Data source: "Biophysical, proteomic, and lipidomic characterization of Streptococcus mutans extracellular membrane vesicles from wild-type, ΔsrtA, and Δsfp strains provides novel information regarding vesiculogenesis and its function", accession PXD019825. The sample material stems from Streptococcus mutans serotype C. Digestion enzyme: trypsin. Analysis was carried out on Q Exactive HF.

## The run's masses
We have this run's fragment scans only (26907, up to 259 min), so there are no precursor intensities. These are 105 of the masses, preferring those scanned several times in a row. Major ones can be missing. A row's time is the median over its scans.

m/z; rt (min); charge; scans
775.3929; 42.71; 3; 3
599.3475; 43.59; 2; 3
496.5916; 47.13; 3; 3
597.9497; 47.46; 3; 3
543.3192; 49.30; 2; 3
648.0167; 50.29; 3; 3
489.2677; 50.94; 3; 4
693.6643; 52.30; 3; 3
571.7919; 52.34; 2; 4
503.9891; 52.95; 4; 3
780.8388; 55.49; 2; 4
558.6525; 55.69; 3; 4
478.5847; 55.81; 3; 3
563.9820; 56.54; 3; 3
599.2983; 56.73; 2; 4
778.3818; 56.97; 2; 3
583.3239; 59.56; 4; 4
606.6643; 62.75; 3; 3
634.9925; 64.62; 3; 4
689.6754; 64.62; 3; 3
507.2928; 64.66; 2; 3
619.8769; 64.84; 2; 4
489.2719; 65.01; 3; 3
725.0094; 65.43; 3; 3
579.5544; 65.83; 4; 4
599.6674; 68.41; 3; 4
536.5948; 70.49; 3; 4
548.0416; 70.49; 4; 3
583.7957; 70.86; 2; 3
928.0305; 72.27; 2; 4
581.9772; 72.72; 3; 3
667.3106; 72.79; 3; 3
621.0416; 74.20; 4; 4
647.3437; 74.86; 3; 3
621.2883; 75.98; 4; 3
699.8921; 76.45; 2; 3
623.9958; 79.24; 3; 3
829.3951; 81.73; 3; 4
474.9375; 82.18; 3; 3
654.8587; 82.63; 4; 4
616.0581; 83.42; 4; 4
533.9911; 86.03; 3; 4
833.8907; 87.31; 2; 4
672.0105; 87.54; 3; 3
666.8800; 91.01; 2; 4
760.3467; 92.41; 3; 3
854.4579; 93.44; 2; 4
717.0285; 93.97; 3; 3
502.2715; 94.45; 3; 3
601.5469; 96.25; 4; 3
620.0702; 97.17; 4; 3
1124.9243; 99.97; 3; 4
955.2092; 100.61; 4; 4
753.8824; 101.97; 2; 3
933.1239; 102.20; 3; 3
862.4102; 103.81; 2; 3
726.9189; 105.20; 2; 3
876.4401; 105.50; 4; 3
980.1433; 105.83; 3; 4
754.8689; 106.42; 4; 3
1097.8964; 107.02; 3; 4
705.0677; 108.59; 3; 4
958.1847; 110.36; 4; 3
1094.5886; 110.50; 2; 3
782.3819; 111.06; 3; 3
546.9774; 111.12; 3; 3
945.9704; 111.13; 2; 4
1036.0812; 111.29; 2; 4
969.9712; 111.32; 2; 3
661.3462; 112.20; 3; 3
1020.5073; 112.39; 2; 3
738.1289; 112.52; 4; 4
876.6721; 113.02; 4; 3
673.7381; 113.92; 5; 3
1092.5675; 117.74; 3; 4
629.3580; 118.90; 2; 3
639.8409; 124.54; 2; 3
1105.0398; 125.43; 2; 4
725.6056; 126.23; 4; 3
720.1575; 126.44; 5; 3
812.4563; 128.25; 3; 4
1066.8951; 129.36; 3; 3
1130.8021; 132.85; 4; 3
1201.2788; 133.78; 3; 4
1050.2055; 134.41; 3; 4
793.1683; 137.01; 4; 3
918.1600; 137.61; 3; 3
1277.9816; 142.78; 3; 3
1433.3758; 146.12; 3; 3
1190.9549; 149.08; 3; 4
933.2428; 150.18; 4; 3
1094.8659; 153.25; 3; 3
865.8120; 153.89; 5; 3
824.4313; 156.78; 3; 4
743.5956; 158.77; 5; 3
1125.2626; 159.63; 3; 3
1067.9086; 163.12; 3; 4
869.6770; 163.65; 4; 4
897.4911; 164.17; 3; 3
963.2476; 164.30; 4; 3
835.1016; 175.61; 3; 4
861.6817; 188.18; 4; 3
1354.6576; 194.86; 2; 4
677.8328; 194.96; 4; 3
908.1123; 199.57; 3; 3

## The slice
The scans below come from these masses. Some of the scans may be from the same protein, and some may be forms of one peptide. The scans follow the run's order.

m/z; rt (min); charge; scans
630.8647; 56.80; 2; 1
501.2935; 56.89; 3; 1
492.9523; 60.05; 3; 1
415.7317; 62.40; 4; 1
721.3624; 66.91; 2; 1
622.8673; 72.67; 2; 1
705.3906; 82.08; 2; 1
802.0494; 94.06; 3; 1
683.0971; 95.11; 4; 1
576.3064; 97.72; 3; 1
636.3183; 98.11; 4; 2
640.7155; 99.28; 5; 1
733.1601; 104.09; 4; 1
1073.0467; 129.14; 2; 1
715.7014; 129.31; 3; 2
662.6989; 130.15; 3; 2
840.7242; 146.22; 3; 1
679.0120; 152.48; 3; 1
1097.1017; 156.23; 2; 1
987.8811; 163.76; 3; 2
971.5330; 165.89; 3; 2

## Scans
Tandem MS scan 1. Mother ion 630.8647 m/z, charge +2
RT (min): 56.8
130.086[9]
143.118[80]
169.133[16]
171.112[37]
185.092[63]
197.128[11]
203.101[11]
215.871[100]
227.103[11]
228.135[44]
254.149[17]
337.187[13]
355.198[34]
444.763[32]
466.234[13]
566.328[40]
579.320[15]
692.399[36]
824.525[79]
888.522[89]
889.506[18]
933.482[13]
Marked peaks: y4 at 466.234, y5 +I at 579.320, y6 +L at 692.399, y8 +PV at 888.522, y8(2+) at 444.763, b2 +GI at 171.112, y1-NH3 at 130.086, y8-CH4SO at 824.525, b3-H2O at 254.149, b4-H2O at 355.198, a2 at 143.118, internal PV-CO at 169.133, internal TT-H2O at 185.092, internal PV at 197.128, internal TT at 203.101
Potential peptides:
1. GITTPVLIM(+15.99)TAK | 90%
Source protein: Response regulator transcription factor (IGS65_002625, A0AAX1K4K9)

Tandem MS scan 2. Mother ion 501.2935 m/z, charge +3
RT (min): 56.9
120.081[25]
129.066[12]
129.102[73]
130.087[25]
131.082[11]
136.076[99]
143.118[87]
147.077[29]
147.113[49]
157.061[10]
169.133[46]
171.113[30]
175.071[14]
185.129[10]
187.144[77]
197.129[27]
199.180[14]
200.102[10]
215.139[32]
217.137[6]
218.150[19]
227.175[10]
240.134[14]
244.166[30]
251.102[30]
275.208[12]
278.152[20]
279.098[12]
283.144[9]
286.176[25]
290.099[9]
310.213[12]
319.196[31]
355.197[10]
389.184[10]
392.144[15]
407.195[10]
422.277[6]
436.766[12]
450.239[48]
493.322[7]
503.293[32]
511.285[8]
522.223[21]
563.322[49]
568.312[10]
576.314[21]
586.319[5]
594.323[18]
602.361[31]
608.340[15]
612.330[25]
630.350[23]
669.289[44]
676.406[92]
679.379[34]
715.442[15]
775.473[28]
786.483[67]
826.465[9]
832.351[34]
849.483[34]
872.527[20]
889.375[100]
Marked peaks: y1 +K at 147.113, y2 +A at 218.150, y3 +T at 319.196, y4 +M at 450.239, y5 +I at 563.322, y6 +L at 676.406, y7 +V at 775.473, y8 +P at 872.527, y8(2+) at 436.766, b6 at 630.350, b8 +PV at 826.465, y1-H2O at 129.102, y1-NH3 at 130.087, b2-H2O at 240.134, b5-H2O at 511.285, b6-H2O at 612.330, b7-H2O(2+) at 355.197, internal PVL at 310.213
Potential peptides:
1. EKGITTPVLIMTAK | 99%
Source protein: Response regulator transcription factor (IGS65_002625, A0AAX1K4K9)
Likely interfering peptide: SSDYAQGIADAFKK/3 at m/z 500.92, with b2 at 175.071, y2 at 275.208, b3 at 290.099, y3 at 422.277, y5 at 608.340, y6 at 679.379, y8 at 849.483

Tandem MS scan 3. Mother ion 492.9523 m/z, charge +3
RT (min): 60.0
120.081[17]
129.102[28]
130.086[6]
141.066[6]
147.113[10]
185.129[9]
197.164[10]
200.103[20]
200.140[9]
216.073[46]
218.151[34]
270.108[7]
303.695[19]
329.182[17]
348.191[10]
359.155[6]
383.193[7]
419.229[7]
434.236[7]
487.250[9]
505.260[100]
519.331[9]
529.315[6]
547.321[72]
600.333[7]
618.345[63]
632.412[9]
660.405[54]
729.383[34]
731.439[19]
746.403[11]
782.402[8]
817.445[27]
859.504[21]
Marked peaks: y1 +K at 147.113, y2 +A at 218.151, y5 +GTE at 505.260, y6 +L at 618.345, y7 +Q at 746.403, y8 +A at 817.445, b2 +KA at 200.140, b4 +SF at 434.236, b5 +L at 547.321, b6 +L at 660.405, b7 +A at 731.439, b8 +Q at 859.504, y1-H2O at 129.102, y1-NH3 at 130.086, y3-H2O at 329.182, y5-H2O at 487.250, y6-H2O at 600.333, y7-NH3 at 729.383, b5-H2O at 529.315, a5 at 519.331, a6 at 632.412, internal LA at 185.129, internal AQ at 200.103, internal SFL at 348.191, internal GTEA at 359.155, internal ASFL at 419.229, immonium F at 120.081
Potential peptides:
1. KASFLLAQLGTEAK | 99%
Source protein: Gamma-glutamyl phosphate reductase (proA, Q8DVM9)

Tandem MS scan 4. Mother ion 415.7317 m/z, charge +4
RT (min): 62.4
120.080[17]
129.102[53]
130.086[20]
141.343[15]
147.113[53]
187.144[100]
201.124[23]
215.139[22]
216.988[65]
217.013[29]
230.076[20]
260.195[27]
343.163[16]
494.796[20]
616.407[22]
Marked peaks: y1 +K at 147.113, y2 +I at 260.195, y3(2+) +I at 187.144, y6 +VSG at 616.407, y1-H2O at 129.102, y1-NH3 at 130.086, internal DN at 230.076, internal NEV at 343.163
Potential peptides:
1. LNIESKDNEVSGIIK at M+1 | 70%
2. none of these | 30%
Source protein: Polyketide synthase (A0A4Y5R1N5), if the peptide is right

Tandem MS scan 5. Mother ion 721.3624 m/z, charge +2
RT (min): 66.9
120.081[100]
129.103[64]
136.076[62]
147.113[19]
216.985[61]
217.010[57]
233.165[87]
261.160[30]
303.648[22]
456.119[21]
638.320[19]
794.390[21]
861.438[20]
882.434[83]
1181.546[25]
Marked peaks: y1 +K at 147.113, y5 at 638.320, y7 +PF at 882.434, y10 +ANN at 1181.546, b2 +LF at 261.160, y1-H2O at 129.103, a2 at 233.165, immonium F at 120.081, immonium Y at 136.076
Potential peptides:
1. LFANNPFYEQAK | 90%
Source protein: Peptide chain release factor 3 (prfC, Q8DV91)

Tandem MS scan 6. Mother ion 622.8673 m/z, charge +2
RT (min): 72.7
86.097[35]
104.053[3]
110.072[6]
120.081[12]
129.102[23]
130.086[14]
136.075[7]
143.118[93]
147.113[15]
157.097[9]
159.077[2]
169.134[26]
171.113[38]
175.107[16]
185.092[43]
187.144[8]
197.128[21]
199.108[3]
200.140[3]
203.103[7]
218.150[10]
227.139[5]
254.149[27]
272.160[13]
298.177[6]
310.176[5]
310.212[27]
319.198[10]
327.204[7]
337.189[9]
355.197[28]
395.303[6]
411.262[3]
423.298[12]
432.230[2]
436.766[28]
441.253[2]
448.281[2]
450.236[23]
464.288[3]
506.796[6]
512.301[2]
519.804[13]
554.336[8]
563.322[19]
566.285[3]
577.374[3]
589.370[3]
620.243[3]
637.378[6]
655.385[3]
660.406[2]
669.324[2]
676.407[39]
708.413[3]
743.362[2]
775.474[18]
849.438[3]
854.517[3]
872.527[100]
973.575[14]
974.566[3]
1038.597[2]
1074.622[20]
Relative to scan 1, this peptide measures about 15.99 Da lighter. Recurring here: that scan's b2. Moved by the same mass, divided by the ion's charge: scan 1's y4 to 450.236, y5 to 563.322, y6 to 676.407, y8 to 872.527, y8(2+) to 436.766.
Marked peaks: y1 +K at 147.113, y2 +A at 218.150, y3 +T at 319.198, y4 +M at 450.236, y5 +I at 563.322, y6 +L at 676.407, y7 +V at 775.474, y8 +P at 872.527, y8(2+) at 436.766, y9 +T at 973.575, y10 +T at 1074.622, b2 +GI at 171.113, b3 +T at 272.160, y1-H2O at 129.102, y1-NH3 at 130.086, y2-H2O at 200.140, y4-H2O at 432.230, y8-H2O at 854.517, b3-H2O at 254.149, b4-H2O at 355.197, a2 at 143.118, internal PV-CO at 169.134, internal TT-CO at 175.107, internal TT-H2O at 185.092, internal PV at 197.128, internal TP at 199.108, internal TT at 203.103, internal TPV at 298.177, internal PVL at 310.212, internal TPVL at 411.262, internal PVLI at 423.298, internal PVLIM at 554.336, internal PVLIMT at 655.385, immonium L/I at 86.097, immonium M at 104.053
Potential peptides:
1. GITTPVLIMTAK | 99%
Source protein: Response regulator transcription factor (IGS65_002625, A0AAX1K4K9)

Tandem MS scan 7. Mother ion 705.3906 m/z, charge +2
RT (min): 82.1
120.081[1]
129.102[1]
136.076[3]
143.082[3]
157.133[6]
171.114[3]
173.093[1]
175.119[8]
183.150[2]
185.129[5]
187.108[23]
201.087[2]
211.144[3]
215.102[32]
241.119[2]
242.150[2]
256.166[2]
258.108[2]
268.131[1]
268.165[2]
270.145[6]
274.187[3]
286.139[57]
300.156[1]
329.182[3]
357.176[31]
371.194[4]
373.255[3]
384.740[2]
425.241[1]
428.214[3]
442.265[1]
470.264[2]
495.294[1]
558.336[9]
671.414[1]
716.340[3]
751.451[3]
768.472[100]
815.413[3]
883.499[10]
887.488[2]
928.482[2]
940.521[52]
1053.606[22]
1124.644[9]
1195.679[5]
Marked peaks: y1 +R at 175.119, y2 +V at 274.187, y3 +V at 373.255, y5 +GQ at 558.336, y6 +I at 671.414, y7 +P at 768.472, y7(2+) at 384.740, y8 +D at 883.499, y9 +G at 940.521, y10 +L at 1053.606, y11 +A at 1124.644, y12 +A at 1195.679, b2 +DV at 215.102, b3 +A at 286.139, b4 +A at 357.176, b5 +L at 470.264, y7-NH3 at 751.451, b3-H2O at 268.131, a2 at 187.108, a4 at 329.182, a5 at 442.265, internal AA at 143.082, internal AL-CO at 157.133, internal VA at 171.114, internal PI-CO at 183.150, internal AL at 185.129, internal PI at 211.144, internal VAA at 242.150, internal AAL at 256.166, internal PIG at 268.165, internal PIGQV at 495.294
Potential peptides:
1. DVAALGDPIGQVVR | 99%
Source protein: Gamma-glutamyl phosphate reductase (proA, Q8DVM9)

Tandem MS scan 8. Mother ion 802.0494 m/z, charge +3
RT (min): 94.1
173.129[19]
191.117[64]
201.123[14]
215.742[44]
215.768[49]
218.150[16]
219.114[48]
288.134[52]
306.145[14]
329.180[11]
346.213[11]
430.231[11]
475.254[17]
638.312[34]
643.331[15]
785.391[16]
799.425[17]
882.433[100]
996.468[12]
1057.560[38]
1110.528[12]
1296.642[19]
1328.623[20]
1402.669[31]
Marked peaks: y2 +AK at 218.150, y3 +Q at 346.213, y4 +E at 475.254, y5 +Y at 638.312, y6 +F at 785.391, y7 +P at 882.433, y8 +N at 996.468, y9 +N at 1110.528, y11 +FA at 1328.623, b2 +FA at 219.114, b3 +S at 306.145, y2-NH3 at 201.123, y3-NH3 at 329.180, b3-H2O at 288.134, a2 at 191.117
Potential peptides:
1. FASIEDGDKLFANNPFYEQAK | 99%
Source protein: Peptide chain release factor 3 (prfC, Q8DV91)

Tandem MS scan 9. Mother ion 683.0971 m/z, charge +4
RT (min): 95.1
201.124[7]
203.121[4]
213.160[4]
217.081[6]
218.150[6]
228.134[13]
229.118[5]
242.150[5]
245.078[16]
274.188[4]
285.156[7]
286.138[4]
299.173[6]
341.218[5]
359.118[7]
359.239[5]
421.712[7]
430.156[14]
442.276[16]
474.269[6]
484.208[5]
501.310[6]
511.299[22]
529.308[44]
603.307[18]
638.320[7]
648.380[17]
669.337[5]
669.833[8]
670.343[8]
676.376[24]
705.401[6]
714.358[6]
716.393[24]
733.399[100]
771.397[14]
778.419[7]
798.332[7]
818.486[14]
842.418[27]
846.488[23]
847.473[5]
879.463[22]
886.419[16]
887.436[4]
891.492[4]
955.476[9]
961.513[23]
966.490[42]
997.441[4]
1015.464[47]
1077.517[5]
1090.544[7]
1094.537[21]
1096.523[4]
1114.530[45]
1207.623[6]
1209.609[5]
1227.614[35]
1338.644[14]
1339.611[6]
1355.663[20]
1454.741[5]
Marked peaks: y2 +AK at 218.150, y6 at 670.343, y7 +T at 771.397, y8 +D at 886.419, y9 +E at 1015.464, y10 +V at 1114.530, y11 +L at 1227.614, y12 +Q at 1355.663, y13 +V at 1454.741, b4 at 442.276, b5 +S at 529.308, b6 +F at 676.376, b7 +G at 733.399, b8 +L at 846.488, b9 +D at 961.513, b10 +E at 1090.544, b12(2+) +NA at 638.320, y2-NH3 at 201.124, y9-H2O at 997.441, y10-H2O at 1096.523, y11-H2O at 1209.609, y12-NH3 at 1338.644, y12-H2O(2+) at 669.337, y12-NH3(2+) at 669.833, b5-H2O at 511.299, a5 at 501.310, a6 at 648.380, a7 at 705.401, a8 at 818.486, internal LV at 213.160, internal DT at 217.081, internal VQ at 228.134, internal LD at 229.118, internal QL at 242.150, internal DE at 245.078, internal NAV at 285.156, internal GLD at 286.138, internal AVQ at 299.173, internal VQL at 341.218, internal DEN at 359.118, internal DENA at 430.156
Potential peptides:
1. RTLASFGLDENAVQLVEDTSHEVAK | 99%
Source protein: Gamma-glutamyl phosphate reductase (proA, Q8DVM9)

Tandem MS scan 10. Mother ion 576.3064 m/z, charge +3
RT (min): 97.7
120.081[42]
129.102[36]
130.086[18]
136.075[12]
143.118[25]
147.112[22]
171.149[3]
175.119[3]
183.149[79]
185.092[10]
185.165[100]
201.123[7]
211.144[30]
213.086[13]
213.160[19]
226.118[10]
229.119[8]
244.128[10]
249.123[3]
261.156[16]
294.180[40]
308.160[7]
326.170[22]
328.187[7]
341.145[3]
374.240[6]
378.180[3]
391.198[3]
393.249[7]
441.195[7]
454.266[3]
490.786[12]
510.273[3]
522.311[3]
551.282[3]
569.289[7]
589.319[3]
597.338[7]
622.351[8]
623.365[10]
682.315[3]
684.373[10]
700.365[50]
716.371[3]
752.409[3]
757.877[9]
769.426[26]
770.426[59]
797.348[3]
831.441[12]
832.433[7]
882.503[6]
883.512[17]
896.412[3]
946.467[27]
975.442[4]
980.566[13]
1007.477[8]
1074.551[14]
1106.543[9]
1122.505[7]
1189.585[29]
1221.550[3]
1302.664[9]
Marked peaks: y1 +K at 147.112, y2 +F at 294.180, y3 +V at 393.249, y5 +GF at 597.338, y6 +S at 684.373, y7 +F at 831.441, y8 +D at 946.467, y9 +K at 1074.551, y10 +D at 1189.585, y11 +L at 1302.664, y12(2+) +P at 700.365, y13(2+) +D at 757.877, b2 +VI at 213.160, b3 +D at 328.187, y1-H2O at 129.102, y1-NH3 at 130.086, a2 at 185.165, internal PL-CO at 183.149, internal DP-CO at 185.092, internal ID-CO at 201.123, internal PL at 211.144, internal DP at 213.086, internal ID at 229.119, internal DK at 244.128, internal IDP at 326.170, internal KDF at 391.198, internal DPLD at 441.195, internal PLDK at 454.266, internal PLDKD at 569.289, immonium F at 120.081
Potential peptides:
1. VIDPLDKDFSGFVFK | 99%
Source protein: Peptide chain release factor 3 (prfC, Q8DV91)

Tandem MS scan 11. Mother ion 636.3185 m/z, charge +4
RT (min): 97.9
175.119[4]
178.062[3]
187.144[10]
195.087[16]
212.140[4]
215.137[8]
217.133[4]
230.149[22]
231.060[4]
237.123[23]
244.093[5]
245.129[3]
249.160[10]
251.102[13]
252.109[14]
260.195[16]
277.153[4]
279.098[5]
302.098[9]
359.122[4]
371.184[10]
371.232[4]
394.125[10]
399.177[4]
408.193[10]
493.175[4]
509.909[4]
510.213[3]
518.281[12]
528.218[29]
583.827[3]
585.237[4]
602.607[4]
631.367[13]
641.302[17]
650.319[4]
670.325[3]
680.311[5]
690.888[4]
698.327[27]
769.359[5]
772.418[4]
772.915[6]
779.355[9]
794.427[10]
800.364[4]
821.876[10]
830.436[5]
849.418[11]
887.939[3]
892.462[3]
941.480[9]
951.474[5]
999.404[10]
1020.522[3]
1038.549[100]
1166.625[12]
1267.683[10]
Marked peaks: y2 +LK at 260.195, y4 +EE at 518.281, y5 +L at 631.367, y6 +Y at 794.427, y7 +F at 941.480, y8 +P at 1038.549, y9 +K at 1166.625, y9(2+) at 583.827, y10 +T at 1267.683, y11(2+) +L at 690.888, y12(2+) +Y at 772.418, y16(2+) at 951.474, b2 +GH at 195.087, b3 +G at 252.109, b4 +F at 399.177, b5 +E at 528.218, b6 +L at 641.302, b7 +G at 698.327, b8 +A at 769.359, b10 +DD at 999.404, y3-H2O at 371.232, y8-H2O at 1020.522, b5-H2O at 510.213, b7-H2O at 680.311, a4 at 371.184, a7 at 670.325, internal LT-CO at 187.144, internal TK-H2O at 212.140, internal LT at 215.137, internal PF-CO at 217.133, internal TK at 230.149, internal DD at 231.060, internal GAD at 244.093, internal PF at 245.129, internal YL-CO at 249.160, internal DY-CO at 251.102, internal YL at 277.153, internal DY at 279.098, internal ADD at 302.098, internal DDY at 394.125, internal PFY at 408.193, internal PFYLE at 650.319, internal PFYLEE at 779.355, y12(2+) isotope at 772.915
Potential peptides:
1. GHGFELGADDYLTKPFYLEELK | 99%
Source protein: Response regulator transcription factor (IGS65_002625, A0AAX1K4K9)

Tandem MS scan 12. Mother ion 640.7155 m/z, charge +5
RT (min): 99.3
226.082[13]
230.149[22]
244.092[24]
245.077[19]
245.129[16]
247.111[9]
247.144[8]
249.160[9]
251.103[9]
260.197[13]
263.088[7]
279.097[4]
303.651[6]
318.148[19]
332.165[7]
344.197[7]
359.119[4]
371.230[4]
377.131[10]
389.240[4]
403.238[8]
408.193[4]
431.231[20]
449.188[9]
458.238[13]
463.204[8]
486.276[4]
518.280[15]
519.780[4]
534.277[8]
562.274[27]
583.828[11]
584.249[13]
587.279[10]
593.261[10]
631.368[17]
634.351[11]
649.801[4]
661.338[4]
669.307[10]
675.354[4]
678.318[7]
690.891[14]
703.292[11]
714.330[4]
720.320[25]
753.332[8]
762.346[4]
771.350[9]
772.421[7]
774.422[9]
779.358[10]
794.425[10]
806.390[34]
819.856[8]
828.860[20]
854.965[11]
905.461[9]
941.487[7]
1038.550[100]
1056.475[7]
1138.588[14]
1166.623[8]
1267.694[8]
Relative to scan 11, this peptide measures about 657.30 Da heavier. Shared peaks include that scan's y5, y6, y7, y8, y9(2+), y10, y11(2+) and y12(2+). Shifted by that mass: that scan's b4 to 1056.475 (b10 here).
Marked peaks: y2 +LK at 260.197, y3 +E at 389.240, y4 +E at 518.280, y5 +L at 631.368, y6 +Y at 794.425, y7 +F at 941.487, y8 +P at 1038.550, y8(2+) at 519.780, y9(2+) +K at 583.828, y10 +T at 1267.694, y10(2+) at 634.351, y11(2+) +L at 690.891, y12(2+) +Y at 772.421, b10 at 1056.475, b11(2+) +E at 593.261, b12(2+) +L at 649.801, b13(2+) +G at 678.318, b15(2+) +AD at 771.350, b16(2+) +D at 828.860, y3-H2O at 371.230, b11-H2O(2+) at 584.249, b13-H2O(2+) at 669.307, b15-H2O(2+) at 762.346, b16-H2O(2+) at 819.856, internal TK at 230.149, internal GAD at 244.092, internal PF at 245.129, internal DY-CO at 251.103, internal DY at 279.097, internal GADD at 359.119, internal PFY at 408.193, internal PFYLEE at 779.358
Potential peptides:
1. EGLDDKGHGFELGADDYLTKPFYLEELK | 99%
Source protein: Response regulator transcription factor (IGS65_002625, A0AAX1K4K9)

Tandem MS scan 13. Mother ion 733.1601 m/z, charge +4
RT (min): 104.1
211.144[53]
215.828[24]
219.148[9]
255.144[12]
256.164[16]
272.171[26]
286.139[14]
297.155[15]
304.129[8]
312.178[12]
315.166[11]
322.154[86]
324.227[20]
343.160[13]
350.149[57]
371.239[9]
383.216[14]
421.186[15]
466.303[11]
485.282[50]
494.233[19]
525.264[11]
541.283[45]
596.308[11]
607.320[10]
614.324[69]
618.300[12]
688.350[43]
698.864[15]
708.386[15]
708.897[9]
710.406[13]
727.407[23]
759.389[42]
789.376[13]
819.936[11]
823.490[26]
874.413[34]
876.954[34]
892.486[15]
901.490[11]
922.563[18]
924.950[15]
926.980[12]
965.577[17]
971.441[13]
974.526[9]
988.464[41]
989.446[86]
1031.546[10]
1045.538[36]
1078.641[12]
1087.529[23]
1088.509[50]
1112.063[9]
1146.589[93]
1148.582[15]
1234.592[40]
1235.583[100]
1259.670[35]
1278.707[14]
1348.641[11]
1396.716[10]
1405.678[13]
Marked peaks: none
Potential peptides: no peptide assigned
Part of the spectrum fits: YWASLGDGIFVNDAFGTAHR/3 at m/z 733.02, with y2 at 312.178, b2 at 350.149, y3 at 383.216, b3 at 421.186, y5 at 541.283, y6 at 688.350, y7 at 759.389, y8 at 874.413, y9 at 988.464, y10 at 1087.529, y11 at 1234.592

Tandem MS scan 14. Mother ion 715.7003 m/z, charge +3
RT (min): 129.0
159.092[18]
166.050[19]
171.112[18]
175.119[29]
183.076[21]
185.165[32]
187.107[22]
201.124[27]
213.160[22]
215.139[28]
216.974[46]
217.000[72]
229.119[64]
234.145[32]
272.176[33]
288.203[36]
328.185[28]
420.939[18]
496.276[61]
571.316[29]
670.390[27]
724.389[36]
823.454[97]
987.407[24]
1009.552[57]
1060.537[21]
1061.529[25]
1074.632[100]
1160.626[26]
Marked peaks: y2 +SK at 234.145, y4 +YV at 496.276, y6 +EV at 724.389, y7 +V at 823.454, y9 +SV at 1009.552, a2 at 272.176, internal VVE at 328.185, immonium W at 159.092
Potential peptides:
1. IWGFDSDTTISVVEVYVSK | 90%
Source protein: Response regulator transcription factor (IGS65_002625, A0AAX1K4K9)

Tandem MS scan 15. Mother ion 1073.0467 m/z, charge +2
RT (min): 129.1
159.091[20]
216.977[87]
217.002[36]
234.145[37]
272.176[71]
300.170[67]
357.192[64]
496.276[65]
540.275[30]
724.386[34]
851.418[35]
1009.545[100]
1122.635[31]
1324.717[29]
The same neutral mass as scan 14, at another charge and at about the same time. Shared peaks include that scan's y2, y4, y6 and y9.
Marked peaks: y2 +SK at 234.145, y4 +YV at 496.276, y6 +EV at 724.386, y9 +SVV at 1009.545, y10 +I at 1122.635, y12 +TT at 1324.717, b2 +IW at 300.170, b3 +G at 357.192, a2 at 272.176, immonium W at 159.091
Potential peptides:
1. IWGFDSDTTISVVEVYVSK | 90%
Source protein: Response regulator transcription factor (IGS65_002625, A0AAX1K4K9)

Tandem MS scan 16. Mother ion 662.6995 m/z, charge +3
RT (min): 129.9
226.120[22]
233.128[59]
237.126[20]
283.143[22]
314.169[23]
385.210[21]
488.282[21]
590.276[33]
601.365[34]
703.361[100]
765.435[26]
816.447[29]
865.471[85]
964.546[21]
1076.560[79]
Marked peaks: y5 at 590.276, y6 +L at 703.361, y7 +I at 816.447, y9 +PY at 1076.560, internal EAL at 314.169, internal AEAL at 385.210
Potential peptides:
1. VAEALLAELPYILEENAK | 60%
2. none of these | 40%
Source protein: Gamma-glutamyl phosphate reductase (proA, Q8DVM9), if the peptide is right

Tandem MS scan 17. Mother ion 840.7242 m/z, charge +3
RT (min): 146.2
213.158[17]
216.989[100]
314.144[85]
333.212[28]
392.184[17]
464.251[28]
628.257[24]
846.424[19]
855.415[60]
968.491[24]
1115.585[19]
Marked peaks: y3 +SVK at 333.212, y4 +M at 464.251, y7 +DYI at 855.415, y9 +FL at 1115.585, b3 +NAQ at 314.144, internal PASQED at 628.257
Potential peptides:
1. NAQPASQEDYATEFLDYIMSVK | 60%
2. none of these | 40%
Source protein: a variant or close relative of Gamma-glutamyl phosphate reductase (proA, Q8DVM9), if the peptide is right

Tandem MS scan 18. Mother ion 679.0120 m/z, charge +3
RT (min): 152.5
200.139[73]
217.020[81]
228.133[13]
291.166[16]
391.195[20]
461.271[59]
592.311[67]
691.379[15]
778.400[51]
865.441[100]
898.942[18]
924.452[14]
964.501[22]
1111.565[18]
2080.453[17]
Marked peaks: y3 +GSK at 291.166, y5 +GL at 461.271, y6 +M at 592.311, y7 +V at 691.379, y8 +S at 778.400, y9 +S at 865.441, y10 +V at 964.501, y11 +F at 1111.565, b2 +NL at 228.133, b3 +Y at 391.195, b8 at 924.452, a2 at 200.139
Potential peptides:
1. NLYSEGIFFVSSVMGLGSK | 99%
Source protein: Dynamin N-terminal domain-containing protein (SMU_682, Q8DV34)

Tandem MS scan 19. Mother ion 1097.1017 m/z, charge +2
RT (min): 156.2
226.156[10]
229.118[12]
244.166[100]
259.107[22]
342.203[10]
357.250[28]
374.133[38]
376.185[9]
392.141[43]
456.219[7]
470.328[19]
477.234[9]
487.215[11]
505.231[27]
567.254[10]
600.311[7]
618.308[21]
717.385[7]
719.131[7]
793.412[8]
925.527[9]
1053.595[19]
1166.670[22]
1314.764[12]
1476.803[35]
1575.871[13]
Marked peaks: y2 +PK at 244.166, y3 +L at 357.250, y4 +I at 470.328, y8 at 925.527, y9 +Q at 1053.595, y10 +L at 1166.670, y12 +YF at 1476.803, y13 +V at 1575.871, b3 +EFD at 392.141, b4 +L at 505.231, b5 +L at 618.308, b6 +V at 717.385, b2-H2O at 259.107, b3-H2O at 374.133, b4-H2O at 487.215, internal DL at 229.118, internal FDL at 376.185, internal NQNV at 456.219
Potential peptides:
1. EFDLLVYFLQNQNVILPK | 99%
Source protein: Response regulator transcription factor (IGS65_002625, A0AAX1K4K9)

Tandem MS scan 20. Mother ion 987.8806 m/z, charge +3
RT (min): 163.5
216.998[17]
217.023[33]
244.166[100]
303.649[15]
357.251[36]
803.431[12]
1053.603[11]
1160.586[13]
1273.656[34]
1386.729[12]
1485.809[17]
Relative to scan 19, this peptide measures about 768.43 Da heavier. Shared peaks include that scan's y2, y3 and y9. Moved by the same mass: scan 19's b3 to 1160.586 (b10 here), b4 to 1273.656 (b11 here), b5 to 1386.729 (b12 here), b6 to 1485.809 (b13 here).
Marked peaks: y2 +PK at 244.166, y3 +L at 357.251, y9 at 1053.603, b10 at 1160.586, b11 +L at 1273.656, b12 +L at 1386.729, b13 +V at 1485.809
Potential peptides:
1. EVELLGKEFDLLVYFLQNQNVILPK | 90%
Source protein: Response regulator transcription factor (IGS65_002625, A0AAX1K4K9)

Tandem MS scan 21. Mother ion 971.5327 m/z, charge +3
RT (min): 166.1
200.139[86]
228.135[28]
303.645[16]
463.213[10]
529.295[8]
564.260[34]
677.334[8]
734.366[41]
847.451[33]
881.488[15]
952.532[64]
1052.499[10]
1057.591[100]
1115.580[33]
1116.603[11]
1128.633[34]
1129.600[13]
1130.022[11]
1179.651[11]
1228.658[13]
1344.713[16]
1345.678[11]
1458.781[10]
Marked peaks: none
Potential peptides: no confident match

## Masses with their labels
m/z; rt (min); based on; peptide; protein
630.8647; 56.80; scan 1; GITTPVLIM(+15.99)TAK; Response regulator transcription factor (A0AAX1K4K9)
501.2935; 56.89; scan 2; EKGITTPVLIMTAK; Response regulator transcription factor (A0AAX1K4K9)
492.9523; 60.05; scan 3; KASFLLAQLGTEAK; proA
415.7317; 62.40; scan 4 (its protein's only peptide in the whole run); LNIESKDNEVSGIIK at M+1 (uncertain); Polyketide synthase (A0A4Y5R1N5), if the peptide is right (rests on one peptide)
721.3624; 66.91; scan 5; LFANNPFYEQAK; prfC
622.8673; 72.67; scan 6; GITTPVLIMTAK; Response regulator transcription factor (A0AAX1K4K9)
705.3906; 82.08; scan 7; DVAALGDPIGQVVR; proA
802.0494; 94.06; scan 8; FASIEDGDKLFANNPFYEQAK; prfC
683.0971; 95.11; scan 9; RTLASFGLDENAVQLVEDTSHEVAK; proA
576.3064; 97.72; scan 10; VIDPLDKDFSGFVFK; prfC
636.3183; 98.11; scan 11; GHGFELGADDYLTKPFYLEELK; Response regulator transcription factor (A0AAX1K4K9)
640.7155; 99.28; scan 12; EGLDDKGHGFELGADDYLTKPFYLEELK; Response regulator transcription factor (A0AAX1K4K9)
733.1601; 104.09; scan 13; unknown; -
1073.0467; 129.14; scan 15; IWGFDSDTTISVVEVYVSK; Response regulator transcription factor (A0AAX1K4K9)
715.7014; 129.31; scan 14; IWGFDSDTTISVVEVYVSK; Response regulator transcription factor (A0AAX1K4K9)
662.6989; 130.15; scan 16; VAEALLAELPYILEENAK (uncertain); proA, if the peptide is right
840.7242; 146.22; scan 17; NAQPASQEDYATEFLDYIMSVK (uncertain); a variant or close relative of proA, if the peptide is right
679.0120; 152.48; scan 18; NLYSEGIFFVSSVMGLGSK; Dynamin N-terminal domain-containing protein (Q8DV34)
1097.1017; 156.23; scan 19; EFDLLVYFLQNQNVILPK; Response regulator transcription factor (A0AAX1K4K9)
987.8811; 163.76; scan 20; EVELLGKEFDLLVYFLQNQNVILPK; Response regulator transcription factor (A0AAX1K4K9)
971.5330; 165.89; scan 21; unknown; -

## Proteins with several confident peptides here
- Scans 1, 2, 6, 11, 12, 14, 15, 19 and 20: 7 peptides of Response regulator transcription factor (IGS65_002625, A0AAX1K4K9). These scans cover residues 68-109, 147-171 and 178-196 of its 224 residues.
- Scans 3, 7 and 9: 3 peptides of Gamma-glutamyl phosphate reductase (proA, Q8DVM9). These scans cover residues 13-26, 84-97 and 163-187 of its 416 residues. Scans 16 and 17 may belong here too.
- Scans 5, 8 and 10: 3 peptides of Peptide chain release factor 3 (prfC, Q8DV91). These scans cover residues 196-216 and 277-291 of its 514 residues.